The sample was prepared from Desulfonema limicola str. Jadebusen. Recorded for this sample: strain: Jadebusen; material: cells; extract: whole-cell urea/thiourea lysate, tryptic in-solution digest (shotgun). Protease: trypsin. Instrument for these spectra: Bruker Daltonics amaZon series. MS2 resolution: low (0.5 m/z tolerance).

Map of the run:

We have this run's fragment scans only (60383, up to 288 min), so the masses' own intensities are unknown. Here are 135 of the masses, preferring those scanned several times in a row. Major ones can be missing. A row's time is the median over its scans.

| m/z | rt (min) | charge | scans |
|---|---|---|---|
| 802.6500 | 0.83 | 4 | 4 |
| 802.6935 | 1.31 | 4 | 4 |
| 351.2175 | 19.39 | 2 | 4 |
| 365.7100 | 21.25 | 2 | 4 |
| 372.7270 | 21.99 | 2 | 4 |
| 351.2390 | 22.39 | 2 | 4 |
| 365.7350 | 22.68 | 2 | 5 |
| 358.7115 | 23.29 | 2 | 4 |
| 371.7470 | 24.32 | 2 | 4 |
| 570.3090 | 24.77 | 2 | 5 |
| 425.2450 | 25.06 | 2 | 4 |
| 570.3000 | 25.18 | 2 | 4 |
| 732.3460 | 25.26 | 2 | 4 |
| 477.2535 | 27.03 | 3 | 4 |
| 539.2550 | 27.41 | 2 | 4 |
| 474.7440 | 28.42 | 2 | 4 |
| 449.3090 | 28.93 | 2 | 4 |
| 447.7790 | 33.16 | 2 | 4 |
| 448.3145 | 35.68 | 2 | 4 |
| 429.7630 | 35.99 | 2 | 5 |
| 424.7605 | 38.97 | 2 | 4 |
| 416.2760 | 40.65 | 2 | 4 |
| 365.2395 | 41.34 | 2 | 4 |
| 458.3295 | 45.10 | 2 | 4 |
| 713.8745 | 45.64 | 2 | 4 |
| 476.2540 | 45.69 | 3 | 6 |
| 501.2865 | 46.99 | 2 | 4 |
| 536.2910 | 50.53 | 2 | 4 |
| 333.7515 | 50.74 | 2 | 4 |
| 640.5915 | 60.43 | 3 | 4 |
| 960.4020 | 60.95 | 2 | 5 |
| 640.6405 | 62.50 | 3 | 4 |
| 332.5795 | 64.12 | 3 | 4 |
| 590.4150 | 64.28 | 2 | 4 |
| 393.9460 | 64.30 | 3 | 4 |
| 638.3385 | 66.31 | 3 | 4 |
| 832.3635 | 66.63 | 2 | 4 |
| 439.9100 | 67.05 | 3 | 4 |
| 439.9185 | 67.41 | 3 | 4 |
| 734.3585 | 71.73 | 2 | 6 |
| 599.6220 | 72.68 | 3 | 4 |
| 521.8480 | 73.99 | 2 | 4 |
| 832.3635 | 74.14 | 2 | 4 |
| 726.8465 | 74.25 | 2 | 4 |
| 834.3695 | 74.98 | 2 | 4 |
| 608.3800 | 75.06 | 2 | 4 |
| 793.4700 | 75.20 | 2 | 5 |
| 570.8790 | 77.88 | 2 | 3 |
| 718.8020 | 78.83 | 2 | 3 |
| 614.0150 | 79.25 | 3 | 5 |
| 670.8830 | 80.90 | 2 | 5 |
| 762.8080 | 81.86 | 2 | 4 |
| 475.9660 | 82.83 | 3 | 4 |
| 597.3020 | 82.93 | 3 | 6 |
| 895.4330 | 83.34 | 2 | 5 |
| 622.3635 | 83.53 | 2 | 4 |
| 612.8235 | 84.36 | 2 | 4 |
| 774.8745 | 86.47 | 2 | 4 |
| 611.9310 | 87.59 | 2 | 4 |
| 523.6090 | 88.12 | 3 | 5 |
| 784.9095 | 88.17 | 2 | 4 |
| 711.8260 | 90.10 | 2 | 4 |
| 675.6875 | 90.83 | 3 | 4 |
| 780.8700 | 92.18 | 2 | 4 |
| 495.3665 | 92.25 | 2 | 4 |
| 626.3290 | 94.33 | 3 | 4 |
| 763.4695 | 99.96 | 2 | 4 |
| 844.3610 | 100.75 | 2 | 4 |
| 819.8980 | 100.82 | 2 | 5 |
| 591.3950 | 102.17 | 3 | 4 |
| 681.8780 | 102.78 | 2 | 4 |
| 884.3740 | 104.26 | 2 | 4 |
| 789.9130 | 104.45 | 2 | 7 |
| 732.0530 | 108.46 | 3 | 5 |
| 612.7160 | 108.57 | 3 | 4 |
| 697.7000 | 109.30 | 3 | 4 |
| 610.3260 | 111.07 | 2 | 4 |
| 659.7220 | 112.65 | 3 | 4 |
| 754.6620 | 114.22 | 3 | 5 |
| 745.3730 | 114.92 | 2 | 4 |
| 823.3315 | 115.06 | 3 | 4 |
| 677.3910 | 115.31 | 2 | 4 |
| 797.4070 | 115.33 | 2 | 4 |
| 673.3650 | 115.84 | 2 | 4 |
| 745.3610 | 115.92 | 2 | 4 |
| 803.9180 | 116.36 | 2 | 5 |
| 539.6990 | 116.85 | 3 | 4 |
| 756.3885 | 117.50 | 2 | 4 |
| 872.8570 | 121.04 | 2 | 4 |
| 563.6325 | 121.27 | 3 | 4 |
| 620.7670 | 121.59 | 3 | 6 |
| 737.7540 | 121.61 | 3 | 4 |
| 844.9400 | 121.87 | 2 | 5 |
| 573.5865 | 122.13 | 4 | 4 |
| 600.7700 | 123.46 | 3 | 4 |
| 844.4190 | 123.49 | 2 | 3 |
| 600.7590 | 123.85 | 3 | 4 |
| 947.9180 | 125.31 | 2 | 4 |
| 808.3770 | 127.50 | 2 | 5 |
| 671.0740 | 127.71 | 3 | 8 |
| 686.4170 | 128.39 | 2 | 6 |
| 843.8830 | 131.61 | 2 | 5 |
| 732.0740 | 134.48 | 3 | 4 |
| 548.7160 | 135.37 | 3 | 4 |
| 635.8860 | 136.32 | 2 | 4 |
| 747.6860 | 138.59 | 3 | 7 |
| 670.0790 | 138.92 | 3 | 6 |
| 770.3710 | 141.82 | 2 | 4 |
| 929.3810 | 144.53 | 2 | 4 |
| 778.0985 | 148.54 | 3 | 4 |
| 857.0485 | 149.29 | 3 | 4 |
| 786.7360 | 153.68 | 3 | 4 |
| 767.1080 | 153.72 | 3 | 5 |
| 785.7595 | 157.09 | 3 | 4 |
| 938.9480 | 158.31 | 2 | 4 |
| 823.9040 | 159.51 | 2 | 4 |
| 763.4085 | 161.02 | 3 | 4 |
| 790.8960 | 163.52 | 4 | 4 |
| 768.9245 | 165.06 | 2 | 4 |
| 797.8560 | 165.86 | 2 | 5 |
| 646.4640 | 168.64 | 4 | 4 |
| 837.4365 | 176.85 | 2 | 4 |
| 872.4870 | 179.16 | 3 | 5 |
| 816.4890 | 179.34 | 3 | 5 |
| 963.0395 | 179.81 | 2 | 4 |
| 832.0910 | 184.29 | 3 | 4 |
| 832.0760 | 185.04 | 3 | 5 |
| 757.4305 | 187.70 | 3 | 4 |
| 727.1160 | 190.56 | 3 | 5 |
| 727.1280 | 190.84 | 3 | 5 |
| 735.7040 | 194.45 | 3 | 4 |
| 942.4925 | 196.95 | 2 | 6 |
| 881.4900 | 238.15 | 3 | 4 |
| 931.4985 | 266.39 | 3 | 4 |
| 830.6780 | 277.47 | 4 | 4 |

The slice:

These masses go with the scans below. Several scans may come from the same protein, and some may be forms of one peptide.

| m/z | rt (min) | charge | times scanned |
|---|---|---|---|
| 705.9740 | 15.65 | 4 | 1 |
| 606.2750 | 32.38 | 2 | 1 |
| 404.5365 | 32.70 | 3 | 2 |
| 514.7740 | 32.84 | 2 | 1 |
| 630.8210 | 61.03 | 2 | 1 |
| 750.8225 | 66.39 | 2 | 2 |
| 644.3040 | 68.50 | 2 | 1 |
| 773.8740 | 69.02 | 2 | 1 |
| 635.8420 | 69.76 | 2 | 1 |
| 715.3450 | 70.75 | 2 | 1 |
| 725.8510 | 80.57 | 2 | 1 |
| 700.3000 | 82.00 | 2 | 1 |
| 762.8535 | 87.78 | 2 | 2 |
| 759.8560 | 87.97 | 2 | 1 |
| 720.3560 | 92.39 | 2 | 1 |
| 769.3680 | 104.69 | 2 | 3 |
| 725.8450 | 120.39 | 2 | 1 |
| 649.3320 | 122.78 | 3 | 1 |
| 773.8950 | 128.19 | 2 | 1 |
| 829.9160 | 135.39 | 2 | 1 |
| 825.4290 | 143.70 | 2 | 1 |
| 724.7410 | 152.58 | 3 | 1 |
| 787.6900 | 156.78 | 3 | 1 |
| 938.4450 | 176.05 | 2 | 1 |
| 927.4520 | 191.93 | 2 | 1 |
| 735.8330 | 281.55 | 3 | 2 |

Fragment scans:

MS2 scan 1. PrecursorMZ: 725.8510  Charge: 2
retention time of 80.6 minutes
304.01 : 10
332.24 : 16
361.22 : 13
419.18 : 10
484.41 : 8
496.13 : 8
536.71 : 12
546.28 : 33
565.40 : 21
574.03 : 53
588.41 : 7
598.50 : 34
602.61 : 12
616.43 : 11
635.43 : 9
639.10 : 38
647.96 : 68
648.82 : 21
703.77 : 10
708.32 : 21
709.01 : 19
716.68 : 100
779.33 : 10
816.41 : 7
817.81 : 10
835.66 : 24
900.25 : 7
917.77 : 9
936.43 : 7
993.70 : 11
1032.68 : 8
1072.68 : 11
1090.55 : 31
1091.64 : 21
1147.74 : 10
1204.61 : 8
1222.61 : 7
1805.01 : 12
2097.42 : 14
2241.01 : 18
ID: GVFGPGTSITDSANK [0.99]
Source protein: methylmalonyl-CoA mutase (sbm, A0A975B5Y2)
Fragment ions: 304.01 [b3], 332.24 [y3], 361.22 [b4], 419.18 [y4], 565.40 [y12-H2O 2+], 574.03 [y12 2+], 588.41 [a7], 598.50 [b7-H2O], 616.43 [b7], 635.43 [y6], 639.10 [y13-H2O 2+], 647.96 [y13 2+], 716.68 [prec-H2O 2+], 816.41 [b9], 835.66 [y8], 917.77 [b10], 936.43 [y9], 993.70 [y10], 1032.68 [b11], 1072.68 [y11-H2O], 1090.55 [y11], 1091.64 [y11 isotope], 1147.74 [y12]

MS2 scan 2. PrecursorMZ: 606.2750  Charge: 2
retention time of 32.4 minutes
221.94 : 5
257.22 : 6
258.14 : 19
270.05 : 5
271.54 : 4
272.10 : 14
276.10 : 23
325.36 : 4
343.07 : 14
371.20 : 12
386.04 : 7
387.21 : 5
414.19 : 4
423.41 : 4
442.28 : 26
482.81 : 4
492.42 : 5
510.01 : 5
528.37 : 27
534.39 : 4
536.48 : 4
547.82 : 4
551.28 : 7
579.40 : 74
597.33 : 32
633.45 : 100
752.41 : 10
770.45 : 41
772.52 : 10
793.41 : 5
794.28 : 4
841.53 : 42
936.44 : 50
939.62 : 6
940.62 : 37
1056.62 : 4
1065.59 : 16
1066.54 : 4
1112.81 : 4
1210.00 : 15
ID: VGDVAHPMEEK [0.99]
Source protein: Desulfoferrodoxin (dfx, A0A975B5G4)
Fragment ions: 258.14 [y2-H2O], 272.10 [b3], 276.10 [y2], 343.07 [a4], 371.20 [b4], 386.04 [y6 2+], 442.28 [b5], 528.37 [y9 2+], 536.48 [y4], 547.82 [y10-H2O 2+], 579.40 [b6], 597.33 [prec-H2O 2+], 633.45 [y5], 752.41 [y6-H2O], 770.45 [y6], 841.53 [y7], 936.44 [b9], 940.62 [y8], 1065.59 [b10], 1066.54 [b10 isotope]

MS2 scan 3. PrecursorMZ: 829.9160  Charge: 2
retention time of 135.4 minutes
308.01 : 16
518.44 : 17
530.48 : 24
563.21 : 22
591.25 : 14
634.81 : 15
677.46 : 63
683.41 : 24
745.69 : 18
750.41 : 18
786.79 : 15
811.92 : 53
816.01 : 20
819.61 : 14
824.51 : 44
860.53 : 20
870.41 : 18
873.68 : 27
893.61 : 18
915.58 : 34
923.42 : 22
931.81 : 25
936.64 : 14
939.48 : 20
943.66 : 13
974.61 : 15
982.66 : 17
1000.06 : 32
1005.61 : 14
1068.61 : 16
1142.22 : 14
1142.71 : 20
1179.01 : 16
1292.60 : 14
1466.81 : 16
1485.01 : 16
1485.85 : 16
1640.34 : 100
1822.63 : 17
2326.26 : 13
ID: AVYGLSEVYFNQIR [0.99]
Source protein: N-acetyl-gamma-glutamyl-phosphate reductase (argC, A0A975BBF0)
Fragment ions: 530.48 [y4], 591.25 [b6], 634.81 [y10 2+], 677.46 [y5], 819.61 [b8], 939.48 [y7], 982.66 [b9], 1068.61 [y8], 1466.81 [b13-H2O], 1485.01 [b13], 1485.85 [b13 isotope]

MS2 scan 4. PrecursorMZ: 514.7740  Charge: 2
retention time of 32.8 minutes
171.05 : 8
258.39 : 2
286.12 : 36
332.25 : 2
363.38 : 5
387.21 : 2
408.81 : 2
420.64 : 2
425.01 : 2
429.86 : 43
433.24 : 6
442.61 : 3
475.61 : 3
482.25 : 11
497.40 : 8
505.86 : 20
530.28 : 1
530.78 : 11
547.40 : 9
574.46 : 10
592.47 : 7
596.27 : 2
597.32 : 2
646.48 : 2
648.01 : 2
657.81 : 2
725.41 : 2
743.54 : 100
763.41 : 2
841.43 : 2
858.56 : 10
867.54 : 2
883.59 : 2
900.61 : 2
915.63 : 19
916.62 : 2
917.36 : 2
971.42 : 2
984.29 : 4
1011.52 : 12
ID: IGDPVNTGQK [0.99]
Source protein: Ion-translocating oxidoreductase complex, subunit C (rnfC2, A0A975GG94)
Fragment ions: 171.05 [b2], 286.12 [b3], 363.38 [y7-H2O 2+], 429.86 [y8 2+], 433.24 [y4], 482.25 [b5], 505.86 [prec-H2O 2+], 547.40 [y5], 596.27 [b6], 743.54 [y7], 858.56 [y8], 915.63 [y9], 916.62 [y9 isotope]

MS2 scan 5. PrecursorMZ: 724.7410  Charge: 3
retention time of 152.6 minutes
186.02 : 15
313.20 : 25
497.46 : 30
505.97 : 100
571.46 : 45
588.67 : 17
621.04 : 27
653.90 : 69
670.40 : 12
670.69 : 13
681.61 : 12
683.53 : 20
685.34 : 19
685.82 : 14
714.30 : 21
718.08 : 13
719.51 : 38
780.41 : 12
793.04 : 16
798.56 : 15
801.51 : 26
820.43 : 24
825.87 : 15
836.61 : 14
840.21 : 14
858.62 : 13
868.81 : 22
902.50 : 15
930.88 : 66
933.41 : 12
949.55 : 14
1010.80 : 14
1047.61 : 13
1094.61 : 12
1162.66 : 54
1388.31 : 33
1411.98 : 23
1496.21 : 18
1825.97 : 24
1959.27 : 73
ID: NVVGSMSKPFDPDKVIAVIR [0.99]
Source protein: Response regulator protein (rrf, A0A975BC81)
Fragment ions: 186.02 [a2 or b4 2+], 313.20 [b3], 505.97 [y9 2+], 571.46 [y5], 621.04 [y17 3+], 653.90 [y18 3+], 670.69 [y6], 685.34 [y12 2+], 798.56 [y7], 801.51 [b15 2+], 930.88 [y17 2+], 1010.80 [y9], 1047.61 [b10], 1162.66 [b11], 1959.27 [y18]

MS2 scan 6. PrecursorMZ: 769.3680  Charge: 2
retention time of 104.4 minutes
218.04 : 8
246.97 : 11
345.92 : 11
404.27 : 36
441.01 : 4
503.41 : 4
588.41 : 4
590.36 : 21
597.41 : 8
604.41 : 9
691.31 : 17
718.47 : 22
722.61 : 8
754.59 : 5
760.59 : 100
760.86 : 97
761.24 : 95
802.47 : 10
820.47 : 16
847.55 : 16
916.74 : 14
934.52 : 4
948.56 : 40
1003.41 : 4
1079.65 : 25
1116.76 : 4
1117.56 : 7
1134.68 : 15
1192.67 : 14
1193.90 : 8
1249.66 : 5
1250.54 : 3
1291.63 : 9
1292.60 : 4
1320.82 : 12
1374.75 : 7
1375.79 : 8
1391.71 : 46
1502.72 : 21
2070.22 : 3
ID: DMVLMTENTVDAAK [0.99]
Source protein: Desulfoferrodoxin (dfx, A0A975B5G4)
Fragment ions: 218.04 [y2], 246.97 [b2], 404.27 [y4], 503.41 [y5], 590.36 [b5], 604.41 [y6], 691.31 [b6], 718.47 [y7], 760.59 [prec-H2O 2+], 802.47 [b7-H2O], 820.47 [b7], 847.55 [y8], 934.52 [b8], 948.56 [y9], 1079.65 [y10], 1116.76 [b10-H2O], 1117.56 [b10-NH3], 1134.68 [b10], 1192.67 [y11], 1249.66 [b11], 1250.54 [b11 isotope], 1291.63 [y12], 1292.60 [y12 isotope], 1320.82 [b12], 1374.75 [b13-NH3], 1391.71 [b13]

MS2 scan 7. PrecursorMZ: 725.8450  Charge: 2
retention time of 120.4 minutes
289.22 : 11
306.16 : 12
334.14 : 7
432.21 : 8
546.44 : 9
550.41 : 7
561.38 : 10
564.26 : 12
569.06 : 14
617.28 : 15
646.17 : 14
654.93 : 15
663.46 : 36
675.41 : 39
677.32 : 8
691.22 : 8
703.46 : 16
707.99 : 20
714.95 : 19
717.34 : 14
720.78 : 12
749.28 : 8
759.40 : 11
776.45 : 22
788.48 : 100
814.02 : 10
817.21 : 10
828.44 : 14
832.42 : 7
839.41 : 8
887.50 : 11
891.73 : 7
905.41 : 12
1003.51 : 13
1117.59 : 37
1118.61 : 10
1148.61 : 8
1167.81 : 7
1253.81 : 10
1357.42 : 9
ID: WFDDVINDAAER [0.90]
Source protein: Phosphoserine aminotransferase (serC, A0A975BB75)
Fragment ions: 306.16 [a2], 334.14 [b2], 432.21 [b3-NH3], 550.41 [y10-H2O 2+], 561.38 [y5], 564.26 [b4], 663.46 [b5], 675.41 [y6], 776.45 [b6], 788.48 [y7], 887.50 [y8], 1117.59 [y10], 1118.61 [y10 isotope]

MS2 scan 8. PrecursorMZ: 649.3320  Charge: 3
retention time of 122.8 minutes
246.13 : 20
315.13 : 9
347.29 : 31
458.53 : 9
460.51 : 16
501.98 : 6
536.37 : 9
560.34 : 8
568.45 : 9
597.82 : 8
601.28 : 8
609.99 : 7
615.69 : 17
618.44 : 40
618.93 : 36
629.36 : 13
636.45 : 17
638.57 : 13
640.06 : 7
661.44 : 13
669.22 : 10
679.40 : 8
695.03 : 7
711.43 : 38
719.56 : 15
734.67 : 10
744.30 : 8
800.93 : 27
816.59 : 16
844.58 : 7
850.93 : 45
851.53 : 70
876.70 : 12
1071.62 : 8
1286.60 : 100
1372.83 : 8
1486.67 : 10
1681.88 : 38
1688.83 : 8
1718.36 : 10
ID: AGDAPEAVFNVEASQITAR [0.90]
Source protein: Desulfoferrodoxin (dfx, A0A975B5G4)
Fragment ions: 246.13 [y2], 315.13 [b4], 347.29 [y3], 460.51 [y4], 618.44 [y11 2+], 636.45 [b13 2+], 711.43 [b8], 744.30 [b15 2+], 816.59 [y15 2+], 850.93 [b17 2+], 1071.62 [b11], 1486.67 [b15]

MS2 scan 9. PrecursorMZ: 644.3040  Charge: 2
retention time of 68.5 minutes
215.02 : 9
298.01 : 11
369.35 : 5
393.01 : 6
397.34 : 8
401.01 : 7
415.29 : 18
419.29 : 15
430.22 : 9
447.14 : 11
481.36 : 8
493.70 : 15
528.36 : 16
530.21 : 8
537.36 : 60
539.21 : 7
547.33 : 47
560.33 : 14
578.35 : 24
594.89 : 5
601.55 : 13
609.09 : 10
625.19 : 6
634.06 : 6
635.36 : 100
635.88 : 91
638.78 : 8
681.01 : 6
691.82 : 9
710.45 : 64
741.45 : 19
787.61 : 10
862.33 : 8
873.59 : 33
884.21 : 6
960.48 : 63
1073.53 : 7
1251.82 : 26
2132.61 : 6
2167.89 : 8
ID: VDLSYYQNTGK [0.99]
Source protein: TonB-dependent receptor (dnl_16600, A0A975GFK3)
Fragment ions: 215.02 [b2], 397.34 [b4-H2O], 415.29 [b4], 419.29 [y4], 528.36 [y9-H2O 2+], 537.36 [y9 2+], 547.33 [y5], 560.33 [b5-H2O], 578.35 [b5], 594.89 [y10 2+], 635.36 [prec-H2O 2+], 710.45 [y6], 741.45 [b6], 873.59 [y7], 960.48 [y8], 1073.53 [y9]

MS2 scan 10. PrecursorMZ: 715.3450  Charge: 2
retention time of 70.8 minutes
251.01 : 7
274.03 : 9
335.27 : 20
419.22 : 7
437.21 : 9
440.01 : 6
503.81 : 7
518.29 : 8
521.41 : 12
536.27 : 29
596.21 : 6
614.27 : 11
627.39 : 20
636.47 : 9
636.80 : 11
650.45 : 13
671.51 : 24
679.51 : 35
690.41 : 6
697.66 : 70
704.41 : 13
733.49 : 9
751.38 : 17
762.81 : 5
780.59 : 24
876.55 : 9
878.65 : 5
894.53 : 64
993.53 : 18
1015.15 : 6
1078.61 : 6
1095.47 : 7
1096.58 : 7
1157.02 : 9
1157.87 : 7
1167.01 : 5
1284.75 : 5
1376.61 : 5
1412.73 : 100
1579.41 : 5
ID: SADYVNTGTWSTK [0.99]
Source protein: Phosphoserine aminotransferase (serC, A0A975BB75)
Fragment ions: 274.03 [b3], 335.27 [y3], 419.22 [b4-H2O], 437.21 [b4], 518.29 [b5-H2O], 521.41 [y4], 536.27 [b5], 627.39 [y11-H2O 2+], 636.47 [y11 2+], 650.45 [b6], 679.51 [y6], 733.49 [b7-H2O], 751.38 [b7], 780.59 [y7], 876.55 [y8-H2O], 894.53 [y8], 993.53 [y9], 1078.61 [b10-NH3], 1095.47 [b10]

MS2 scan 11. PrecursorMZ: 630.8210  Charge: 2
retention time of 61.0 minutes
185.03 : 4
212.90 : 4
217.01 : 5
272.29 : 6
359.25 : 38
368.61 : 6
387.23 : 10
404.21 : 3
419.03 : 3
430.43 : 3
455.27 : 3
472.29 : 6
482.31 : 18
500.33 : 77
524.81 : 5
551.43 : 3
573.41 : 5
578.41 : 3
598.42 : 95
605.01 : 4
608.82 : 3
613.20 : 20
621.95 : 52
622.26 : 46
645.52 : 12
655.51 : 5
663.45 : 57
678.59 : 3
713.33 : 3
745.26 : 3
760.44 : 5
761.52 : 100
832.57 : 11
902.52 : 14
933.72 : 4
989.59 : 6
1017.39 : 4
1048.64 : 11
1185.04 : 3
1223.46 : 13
ID: VIDTAYPAASPR [0.99]
Source protein: Ion-translocating oxidoreductase complex, subunit C (rnfC2, A0A975GG94)
Fragment ions: 272.29 [y2], 359.25 [y3], 430.43 [y4], 472.29 [a5], 482.31 [b5-H2O], 500.33 [b5], 524.81 [y10 2+], 598.42 [y6], 621.95 [prec-H2O 2+], 645.52 [b6-H2O], 663.45 [b6], 760.44 [b7], 761.52 [y7], 832.57 [y8], 902.52 [b9], 989.59 [b10], 1048.64 [y10]

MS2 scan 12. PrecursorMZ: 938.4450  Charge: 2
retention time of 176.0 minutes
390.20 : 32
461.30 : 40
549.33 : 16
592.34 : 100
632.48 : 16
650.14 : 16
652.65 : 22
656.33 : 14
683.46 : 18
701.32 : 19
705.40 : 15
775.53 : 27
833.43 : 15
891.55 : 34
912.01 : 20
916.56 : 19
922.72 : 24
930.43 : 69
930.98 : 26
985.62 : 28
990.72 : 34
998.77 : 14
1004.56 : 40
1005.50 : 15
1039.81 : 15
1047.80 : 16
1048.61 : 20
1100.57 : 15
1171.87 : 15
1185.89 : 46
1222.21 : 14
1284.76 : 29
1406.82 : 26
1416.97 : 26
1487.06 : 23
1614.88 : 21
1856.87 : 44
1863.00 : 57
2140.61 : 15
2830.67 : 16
ID: VADAISDSILDAIMAQDK [0.99]
Source protein: S-adenosylmethionine synthase (metK2, A0A975BC01)
Fragment ions: 390.20 [y3], 461.30 [y4], 592.34 [y5], 705.40 [y6], 891.55 [y8], 930.43 [prec-NH3 2+], 985.62 [b10], 1004.56 [y9], 1005.50 [y9 isotope], 1100.57 [b11], 1284.76 [b13], 1406.82 [y13], 1614.88 [b16]

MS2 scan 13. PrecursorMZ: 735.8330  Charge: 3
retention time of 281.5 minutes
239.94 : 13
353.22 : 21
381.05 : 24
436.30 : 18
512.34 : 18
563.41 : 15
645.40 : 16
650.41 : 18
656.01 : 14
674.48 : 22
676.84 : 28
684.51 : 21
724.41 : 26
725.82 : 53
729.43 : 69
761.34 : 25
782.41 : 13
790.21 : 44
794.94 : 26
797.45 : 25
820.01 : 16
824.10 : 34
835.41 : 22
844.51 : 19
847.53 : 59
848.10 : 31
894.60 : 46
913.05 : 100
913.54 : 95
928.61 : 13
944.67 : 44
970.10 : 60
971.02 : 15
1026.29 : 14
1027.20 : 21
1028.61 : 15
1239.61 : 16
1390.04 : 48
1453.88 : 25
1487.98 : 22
ID: not identified

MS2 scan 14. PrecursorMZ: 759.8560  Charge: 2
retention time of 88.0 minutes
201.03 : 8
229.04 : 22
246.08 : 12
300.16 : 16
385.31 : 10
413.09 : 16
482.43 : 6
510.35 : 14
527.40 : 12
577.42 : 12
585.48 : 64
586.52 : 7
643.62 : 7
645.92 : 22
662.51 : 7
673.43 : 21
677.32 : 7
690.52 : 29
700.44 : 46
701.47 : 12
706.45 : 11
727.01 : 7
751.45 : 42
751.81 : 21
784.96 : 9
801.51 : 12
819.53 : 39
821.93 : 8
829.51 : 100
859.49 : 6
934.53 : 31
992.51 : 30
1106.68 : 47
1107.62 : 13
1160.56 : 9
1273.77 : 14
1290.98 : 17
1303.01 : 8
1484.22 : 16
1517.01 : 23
ID: VEAINYEDPEIAR [0.99]
Source protein: Transcription termination factor Rho (rho, A0A975BBW6)
Fragment ions: 201.03 [a2], 229.04 [b2], 246.08 [y2], 300.16 [b3], 385.31 [a4], 413.09 [b4], 510.35 [b5-NH3], 527.40 [b5], 585.48 [y5], 586.52 [y5 isotope], 645.92 [y11 2+], 662.51 [a6], 673.43 [b6-NH3], 690.52 [b6], 700.44 [y6], 701.47 [y6 isotope], 751.81 [prec-NH3 2+], 801.51 [b7-H2O], 819.53 [b7], 829.51 [y7], 934.53 [b8], 992.51 [y8], 1106.68 [y9], 1107.62 [y9 isotope], 1160.56 [b10], 1273.77 [b11], 1290.98 [y11]

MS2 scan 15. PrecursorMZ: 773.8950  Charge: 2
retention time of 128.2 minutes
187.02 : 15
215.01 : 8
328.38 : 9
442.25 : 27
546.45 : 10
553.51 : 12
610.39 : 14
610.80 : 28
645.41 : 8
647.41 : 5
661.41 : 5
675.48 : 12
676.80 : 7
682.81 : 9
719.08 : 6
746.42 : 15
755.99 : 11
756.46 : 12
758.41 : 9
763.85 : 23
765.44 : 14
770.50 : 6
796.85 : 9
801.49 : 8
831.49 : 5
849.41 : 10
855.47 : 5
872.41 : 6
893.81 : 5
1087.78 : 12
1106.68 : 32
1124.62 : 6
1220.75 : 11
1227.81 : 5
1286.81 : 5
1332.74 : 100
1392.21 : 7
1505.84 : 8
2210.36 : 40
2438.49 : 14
ID: TLINPDFAEEIER [0.99]
Source protein: 4Fe-4S ferredoxin iron-sulfur binding domain-containing protein (dnl_49490, A0A975GIH7)
Fragment ions: 187.02 [a2], 215.01 [b2], 328.38 [b3], 442.25 [b4], 546.45 [y4], 553.51 [y9 2+], 610.39 [y10 2+], 675.48 [y5], 746.42 [y6], 801.49 [b7], 855.47 [b8-NH3], 872.41 [b8], 893.81 [y7], 1087.78 [y9-H2O], 1332.74 [y11]

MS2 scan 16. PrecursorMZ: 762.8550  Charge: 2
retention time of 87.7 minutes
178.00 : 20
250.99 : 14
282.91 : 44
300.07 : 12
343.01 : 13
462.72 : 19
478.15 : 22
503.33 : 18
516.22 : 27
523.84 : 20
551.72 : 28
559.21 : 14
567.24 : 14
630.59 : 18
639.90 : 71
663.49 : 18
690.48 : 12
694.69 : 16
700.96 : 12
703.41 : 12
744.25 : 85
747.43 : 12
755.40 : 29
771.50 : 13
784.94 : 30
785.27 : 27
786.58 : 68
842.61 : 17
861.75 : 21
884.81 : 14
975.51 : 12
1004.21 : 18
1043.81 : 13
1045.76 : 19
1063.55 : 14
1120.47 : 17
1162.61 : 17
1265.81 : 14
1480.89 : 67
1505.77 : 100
ID: FVTGGPMGDC[+57.0215]GLTGR [0.99]
Source protein: a variant or close relative of S-adenosylmethionine synthase (metK2, A0A975BC01)
Fragment ions: 503.33 [y5], 559.21 [b6], 639.90 [y13 2+], 663.49 [y6], 690.48 [b7], 747.43 [b8], 1063.55 [y10], 1120.47 [y11]

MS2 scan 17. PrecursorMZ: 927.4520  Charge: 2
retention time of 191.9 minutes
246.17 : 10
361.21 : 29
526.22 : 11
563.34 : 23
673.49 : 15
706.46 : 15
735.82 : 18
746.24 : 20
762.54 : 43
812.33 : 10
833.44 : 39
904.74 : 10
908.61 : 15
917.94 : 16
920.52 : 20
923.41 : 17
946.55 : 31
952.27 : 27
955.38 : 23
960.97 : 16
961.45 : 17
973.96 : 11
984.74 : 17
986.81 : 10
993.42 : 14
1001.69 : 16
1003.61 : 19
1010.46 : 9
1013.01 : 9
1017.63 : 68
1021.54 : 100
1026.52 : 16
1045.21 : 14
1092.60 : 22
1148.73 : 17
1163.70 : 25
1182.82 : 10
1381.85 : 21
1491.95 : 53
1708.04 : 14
ID: AC[+57.0215]MPFVMALAAQAMDVK [0.99]
Source protein: DsrE/F-like protein domain-containing protein (dnl_49470, A0A975BC69)
Fragment ions: 246.17 [y2], 361.21 [y3], 563.34 [y5], 673.49 [y6-H2O], 706.46 [b6], 762.54 [y7], 812.33 [y15 2+], 833.44 [y8], 908.61 [b8], 946.55 [y9], 1003.61 [b9-H2O], 1017.63 [y10], 1021.54 [b9], 1092.60 [b10], 1148.73 [y11], 1163.70 [b11], 1491.95 [y14], 1708.04 [b16]

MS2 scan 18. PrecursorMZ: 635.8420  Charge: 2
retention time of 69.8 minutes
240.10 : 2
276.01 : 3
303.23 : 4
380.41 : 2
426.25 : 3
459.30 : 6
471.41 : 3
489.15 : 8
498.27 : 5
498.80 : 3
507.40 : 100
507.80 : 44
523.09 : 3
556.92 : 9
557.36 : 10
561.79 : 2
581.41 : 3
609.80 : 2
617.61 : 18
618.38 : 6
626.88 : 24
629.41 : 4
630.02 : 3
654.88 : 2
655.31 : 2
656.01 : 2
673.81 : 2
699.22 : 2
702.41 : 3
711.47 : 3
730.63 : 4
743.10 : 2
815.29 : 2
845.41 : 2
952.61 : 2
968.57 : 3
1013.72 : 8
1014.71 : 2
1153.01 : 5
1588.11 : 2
ID: GTVPADLGTGVGAR [0.99]
Source protein: TonB-dependent receptor (dnl_16600, A0A975GFK3)
Fragment ions: 303.23 [y3], 426.25 [b5], 459.30 [y5], 507.40 [y11 2+], 556.92 [y12 2+], 617.61 [y7], 626.88 [prec-H2O 2+], 711.47 [b8], 730.63 [y8], 845.41 [y9], 968.57 [b11], 1013.72 [y11], 1014.71 [y11 isotope]

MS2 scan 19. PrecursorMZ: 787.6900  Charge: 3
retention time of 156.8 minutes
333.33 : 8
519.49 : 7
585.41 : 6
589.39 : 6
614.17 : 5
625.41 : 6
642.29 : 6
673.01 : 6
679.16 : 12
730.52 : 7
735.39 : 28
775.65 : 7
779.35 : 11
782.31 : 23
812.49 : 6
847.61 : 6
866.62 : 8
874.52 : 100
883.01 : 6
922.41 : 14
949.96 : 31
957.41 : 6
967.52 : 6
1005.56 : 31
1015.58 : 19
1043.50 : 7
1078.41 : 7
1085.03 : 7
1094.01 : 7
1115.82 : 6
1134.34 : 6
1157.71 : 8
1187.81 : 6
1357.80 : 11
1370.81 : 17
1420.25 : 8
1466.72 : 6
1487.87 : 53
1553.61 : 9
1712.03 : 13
ID: AEKPDMITLDLEMPEEWGTR [0.90]
Source protein: Response regulator protein (rrf, A0A975BC81)
Fragment ions: 333.33 [y3], 519.49 [y4], 673.01 [y11-H2O 2+], 679.16 [b12 2+], 735.39 [b13-H2O 2+], 874.52 [y7], 922.41 [b16 2+], 1005.56 [y8], 1043.50 [b18 2+], 1085.03 [b19-H2O 2+], 1094.01 [b19 2+], 1487.87 [b13]

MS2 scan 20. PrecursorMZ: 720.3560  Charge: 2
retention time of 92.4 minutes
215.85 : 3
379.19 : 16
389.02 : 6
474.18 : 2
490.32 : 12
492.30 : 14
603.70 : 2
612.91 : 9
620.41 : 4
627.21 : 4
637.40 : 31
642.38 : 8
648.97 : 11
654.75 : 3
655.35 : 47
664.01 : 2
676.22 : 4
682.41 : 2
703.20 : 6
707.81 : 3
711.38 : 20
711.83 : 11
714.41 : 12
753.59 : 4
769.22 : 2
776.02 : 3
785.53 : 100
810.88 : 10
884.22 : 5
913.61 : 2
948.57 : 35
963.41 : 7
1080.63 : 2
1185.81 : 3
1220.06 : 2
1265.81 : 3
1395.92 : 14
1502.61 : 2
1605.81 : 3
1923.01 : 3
ID: NTYIYPPTPSMR [0.99]
Source protein: methylmalonyl-CoA mutase (sbm, A0A975B5Y2)
Fragment ions: 379.19 [b3], 474.18 [b4-H2O], 490.32 [y4], 492.30 [b4], 612.91 [y10 2+], 637.40 [b5-H2O], 655.35 [b5], 711.38 [prec-H2O 2+], 785.53 [y7], 948.57 [y8], 1265.81 [b11]

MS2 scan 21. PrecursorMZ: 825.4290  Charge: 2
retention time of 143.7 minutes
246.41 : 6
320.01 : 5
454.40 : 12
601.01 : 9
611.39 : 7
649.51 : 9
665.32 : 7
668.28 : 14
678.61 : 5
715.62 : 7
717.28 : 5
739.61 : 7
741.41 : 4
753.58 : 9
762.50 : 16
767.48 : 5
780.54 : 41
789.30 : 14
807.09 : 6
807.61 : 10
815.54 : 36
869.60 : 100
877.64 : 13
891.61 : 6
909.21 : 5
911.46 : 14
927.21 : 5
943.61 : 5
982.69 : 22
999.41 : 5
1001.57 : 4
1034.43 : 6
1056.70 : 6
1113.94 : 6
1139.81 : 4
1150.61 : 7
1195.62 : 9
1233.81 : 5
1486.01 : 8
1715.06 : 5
ID: GYVDTMLPGGGFPPIK selected as M+1 [0.99]
Source protein: DsrE/F-like protein domain-containing protein (dnl_49470, A0A975BC69)
Fragment ions: 454.40 [y4], 649.51 [b6-H2O], 665.32 [y13 2+], 715.62 [y7], 762.50 [b7-H2O], 780.54 [b7], 815.54 [prec-H2O 2+], 869.60 [y9], 877.64 [b8], 982.69 [y10], 1113.94 [y11], 1195.62 [b12]

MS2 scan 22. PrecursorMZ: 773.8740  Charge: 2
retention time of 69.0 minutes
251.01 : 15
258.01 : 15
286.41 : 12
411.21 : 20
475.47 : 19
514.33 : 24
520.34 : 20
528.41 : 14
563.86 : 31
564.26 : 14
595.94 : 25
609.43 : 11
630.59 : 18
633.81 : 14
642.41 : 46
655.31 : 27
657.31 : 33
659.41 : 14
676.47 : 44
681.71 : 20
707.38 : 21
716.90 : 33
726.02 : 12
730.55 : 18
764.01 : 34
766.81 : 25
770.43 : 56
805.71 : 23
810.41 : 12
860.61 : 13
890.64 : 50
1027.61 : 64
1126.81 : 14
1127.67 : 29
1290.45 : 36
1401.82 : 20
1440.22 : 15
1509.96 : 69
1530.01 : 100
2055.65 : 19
ID: DAAYVHITSNNTIK [0.99]
Source protein: Phosphoserine aminotransferase (serC, A0A975BB75)
Fragment ions: 258.01 [b3], 475.47 [y4], 514.33 [y9 2+], 520.34 [b5], 563.86 [y10 2+], 657.31 [b6], 659.41 [y6-NH3], 676.47 [y6], 707.38 [y13-H2O 2+], 770.43 [b7], 890.64 [y8], 1027.61 [y9], 1126.81 [y10]

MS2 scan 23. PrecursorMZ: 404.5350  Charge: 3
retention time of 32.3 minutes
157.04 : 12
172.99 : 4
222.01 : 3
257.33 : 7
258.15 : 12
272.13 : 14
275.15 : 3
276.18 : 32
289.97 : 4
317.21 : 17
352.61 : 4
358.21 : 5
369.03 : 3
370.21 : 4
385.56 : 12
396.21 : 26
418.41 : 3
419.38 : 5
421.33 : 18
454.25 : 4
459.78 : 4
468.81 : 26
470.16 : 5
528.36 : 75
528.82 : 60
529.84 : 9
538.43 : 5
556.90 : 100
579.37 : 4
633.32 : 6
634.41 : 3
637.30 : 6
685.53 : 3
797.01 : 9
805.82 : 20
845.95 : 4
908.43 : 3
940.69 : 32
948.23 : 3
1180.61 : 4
Same neutral mass as scan 2, in a different charge state and at about the same time. Recurring here: scan 2's b3, b6, y2, y5, y6 2+ and y9 2+.
ID: VGDVAHPMEEK [0.99]
Source protein: Desulfoferrodoxin (dfx, A0A975B5G4)
Fragment ions: 157.04 [b2], 258.15 [y2-H2O], 272.13 [b3], 276.18 [y2], 317.21 [y5 2+], 352.61 [y9 3+], 385.56 [y6 2+], 421.33 [y7 2+], 459.78 [b9-H2O 2+], 468.81 [b9 2+], 528.36 [y9 2+], 556.90 [y10 2+], 579.37 [b6], 633.32 [y5], 634.41 [y5 isotope]

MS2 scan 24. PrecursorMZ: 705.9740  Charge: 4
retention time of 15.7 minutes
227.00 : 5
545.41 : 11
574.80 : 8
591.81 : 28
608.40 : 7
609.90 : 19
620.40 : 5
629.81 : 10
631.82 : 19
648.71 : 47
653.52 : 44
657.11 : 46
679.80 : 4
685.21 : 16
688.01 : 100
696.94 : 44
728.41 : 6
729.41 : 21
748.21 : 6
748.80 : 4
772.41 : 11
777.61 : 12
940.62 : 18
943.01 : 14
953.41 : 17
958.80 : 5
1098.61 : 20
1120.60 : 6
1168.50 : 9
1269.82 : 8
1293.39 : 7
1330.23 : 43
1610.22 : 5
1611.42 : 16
ID: no reliable match

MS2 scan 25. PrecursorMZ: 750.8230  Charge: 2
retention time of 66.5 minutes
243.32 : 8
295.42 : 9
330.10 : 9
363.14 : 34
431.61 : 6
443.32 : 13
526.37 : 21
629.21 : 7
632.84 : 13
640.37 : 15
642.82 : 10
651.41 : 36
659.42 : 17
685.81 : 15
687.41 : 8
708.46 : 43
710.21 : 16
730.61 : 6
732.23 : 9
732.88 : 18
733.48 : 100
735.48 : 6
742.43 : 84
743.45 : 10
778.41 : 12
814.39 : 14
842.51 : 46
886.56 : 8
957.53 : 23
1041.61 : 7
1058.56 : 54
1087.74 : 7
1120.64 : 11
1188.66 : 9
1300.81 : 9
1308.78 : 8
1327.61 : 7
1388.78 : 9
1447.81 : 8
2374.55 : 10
ID: ISLETDSDNYSTR [0.99]
Source protein: Transcription termination factor Rho (rho, A0A975BBW6)
Fragment ions: 363.14 [y3], 443.32 [b4], 526.37 [y4 or b5-H2O], 640.37 [y5], 659.42 [b6], 842.51 [y7], 957.53 [y8], 1041.61 [y9-NH3], 1058.56 [y9], 1120.64 [b10-H2O], 1300.81 [y11], 1308.78 [b12-H2O]

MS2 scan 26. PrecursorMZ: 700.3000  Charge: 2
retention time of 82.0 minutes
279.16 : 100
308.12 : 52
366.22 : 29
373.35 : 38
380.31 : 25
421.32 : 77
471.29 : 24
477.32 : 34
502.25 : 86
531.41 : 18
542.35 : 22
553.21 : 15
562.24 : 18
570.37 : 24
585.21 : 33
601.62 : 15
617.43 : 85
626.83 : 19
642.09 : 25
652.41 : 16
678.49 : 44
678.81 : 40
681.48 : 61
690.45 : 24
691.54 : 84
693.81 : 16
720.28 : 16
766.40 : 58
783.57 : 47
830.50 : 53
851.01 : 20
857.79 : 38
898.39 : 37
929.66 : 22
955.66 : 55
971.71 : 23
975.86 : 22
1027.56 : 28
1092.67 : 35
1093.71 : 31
ID: FC[+57.0215]YVNVDEPTR [0.99]
Source protein: DUF1638 (dnl_04620, A0A975B3Q7)
Fragment ions: 308.12 [b2], 373.35 [y3], 471.29 [b3], 502.25 [y4], 542.35 [a4], 570.37 [b4], 617.43 [y5], 626.83 [y10 2+], 691.54 [prec-H2O 2+], 766.40 [b6-NH3], 783.57 [b6], 830.50 [y7], 898.39 [b7], 929.66 [y8], 1027.56 [b8], 1092.67 [y9]

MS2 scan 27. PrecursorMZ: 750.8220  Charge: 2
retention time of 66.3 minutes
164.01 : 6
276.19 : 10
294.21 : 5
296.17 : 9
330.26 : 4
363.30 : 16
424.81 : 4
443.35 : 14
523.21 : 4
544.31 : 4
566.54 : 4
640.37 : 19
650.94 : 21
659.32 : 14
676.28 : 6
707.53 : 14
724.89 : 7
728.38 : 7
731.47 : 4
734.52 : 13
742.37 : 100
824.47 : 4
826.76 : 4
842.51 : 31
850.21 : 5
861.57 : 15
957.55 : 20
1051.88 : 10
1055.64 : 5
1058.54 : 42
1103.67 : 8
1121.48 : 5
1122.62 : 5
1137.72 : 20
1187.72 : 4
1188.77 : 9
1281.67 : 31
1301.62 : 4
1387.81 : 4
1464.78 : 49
Same precursor as scan 25 and at about the same time. Recurring here: that scan's b4, b6, y3, y5, y7 and y9.
ID: ISLETDSDNYSTR [0.99]
Source protein: Transcription termination factor Rho (rho, A0A975BBW6)
Fragment ions: 276.19 [y2], 296.17 [b3-H2O], 363.30 [y3], 443.35 [b4], 544.31 [b5], 640.37 [y5], 650.94 [y11 2+], 659.32 [b6], 728.38 [b7-H2O], 824.47 [y7-H2O], 842.51 [y7], 861.57 [b8], 957.55 [y8 or b9-H2O], 1058.54 [y9], 1121.48 [b10-NH3], 1187.72 [y10], 1387.81 [y12]

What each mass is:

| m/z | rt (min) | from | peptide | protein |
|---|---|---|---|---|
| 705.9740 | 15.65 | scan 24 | unlabelled | - |
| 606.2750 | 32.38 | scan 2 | VGDVAHPMEEK | dfx |
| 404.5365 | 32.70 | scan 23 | VGDVAHPMEEK | dfx |
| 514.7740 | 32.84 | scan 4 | IGDPVNTGQK | rnfC2 |
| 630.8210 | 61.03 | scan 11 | VIDTAYPAASPR | rnfC2 |
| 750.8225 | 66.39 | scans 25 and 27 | ISLETDSDNYSTR | rho |
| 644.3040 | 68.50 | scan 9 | VDLSYYQNTGK | TonB-dependent receptor (A0A975GFK3) |
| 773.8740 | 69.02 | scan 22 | DAAYVHITSNNTIK | serC |
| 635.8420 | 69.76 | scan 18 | GTVPADLGTGVGAR | TonB-dependent receptor (A0A975GFK3) |
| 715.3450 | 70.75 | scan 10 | SADYVNTGTWSTK | serC |
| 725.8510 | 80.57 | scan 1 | GVFGPGTSITDSANK | sbm |
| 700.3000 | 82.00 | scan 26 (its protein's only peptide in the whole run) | FC[+57.0215]YVNVDEPTR | DUF1638 (A0A975B3Q7) (rests on one peptide) |
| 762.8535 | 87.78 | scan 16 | FVTGGPMGDC[+57.0215]GLTGR | a variant or close relative of metK2 |
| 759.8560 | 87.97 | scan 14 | VEAINYEDPEIAR | rho |
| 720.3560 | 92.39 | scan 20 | NTYIYPPTPSMR | sbm |
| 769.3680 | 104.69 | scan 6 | DMVLMTENTVDAAK | dfx |
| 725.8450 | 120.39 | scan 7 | WFDDVINDAAER | serC |
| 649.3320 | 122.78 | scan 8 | AGDAPEAVFNVEASQITAR | dfx |
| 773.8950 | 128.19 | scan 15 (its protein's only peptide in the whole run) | TLINPDFAEEIER | 4Fe-4S ferredoxin iron-sulfur binding domain-containing protein (A0A975GIH7) (rests on one peptide) |
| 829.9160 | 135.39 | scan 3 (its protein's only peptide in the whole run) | AVYGLSEVYFNQIR | argC (rests on one peptide) |
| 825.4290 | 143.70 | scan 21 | GYVDTMLPGGGFPPIK selected as M+1 | DsrE/F-like protein domain-containing protein (A0A975BC69) |
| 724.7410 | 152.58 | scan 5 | NVVGSMSKPFDPDKVIAVIR | rrf |
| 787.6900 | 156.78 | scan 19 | AEKPDMITLDLEMPEEWGTR | rrf |
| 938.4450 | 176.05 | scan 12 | VADAISDSILDAIMAQDK | metK2 |
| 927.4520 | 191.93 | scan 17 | AC[+57.0215]MPFVMALAAQAMDVK | DsrE/F-like protein domain-containing protein (A0A975BC69) |
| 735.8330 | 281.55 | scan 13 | unlabelled | - |

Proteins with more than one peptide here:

- Scans 1 and 20: 2 peptides of methylmalonyl-CoA mutase (sbm, A0A975B5Y2). These scans cover residues 198-209 and 687-701 of its 711 residues.
- Scans 2, 6, 8 and 23: 3 peptides of Desulfoferrodoxin (dfx, A0A975B5G4). These scans cover residues 33-46, 64-74 and 95-113 of its 124 residues.
- Scans 4 and 11: 2 peptides of Ion-translocating oxidoreductase complex, subunit C (rnfC2, A0A975GG94). These scans cover residues 53-62 and 216-227 of its 432 residues.
- Scans 5 and 19: 2 peptides of Response regulator protein (rrf, A0A975BC81). These scans cover residues 44-63 and 94-113 of its 120 residues.
- Scans 7, 10 and 22: 3 peptides of Phosphoserine aminotransferase (serC, A0A975BB75). These scans cover residues 47-58, 95-107 and 142-155 of its 362 residues.
- Scans 9 and 18: 2 peptides of TonB-dependent receptor (dnl_16600, A0A975GFK3). These scans cover residues 147-160 and 566-576 of its 736 residues.
- Scans 12 and 16: 2 peptides of S-adenosylmethionine synthase (metK2, A0A975BC01) or of its close relatives.
- Scans 14, 25 and 27: 2 peptides of Transcription termination factor Rho (rho, A0A975BBW6). These scans cover residues 116-128 and 145-157 of its 415 residues.
- Scans 17 and 21: 2 peptides of DsrE/F-like protein domain-containing protein (dnl_49470, A0A975BC69). These scans cover residues 22-38 and 54-69 of its 124 residues.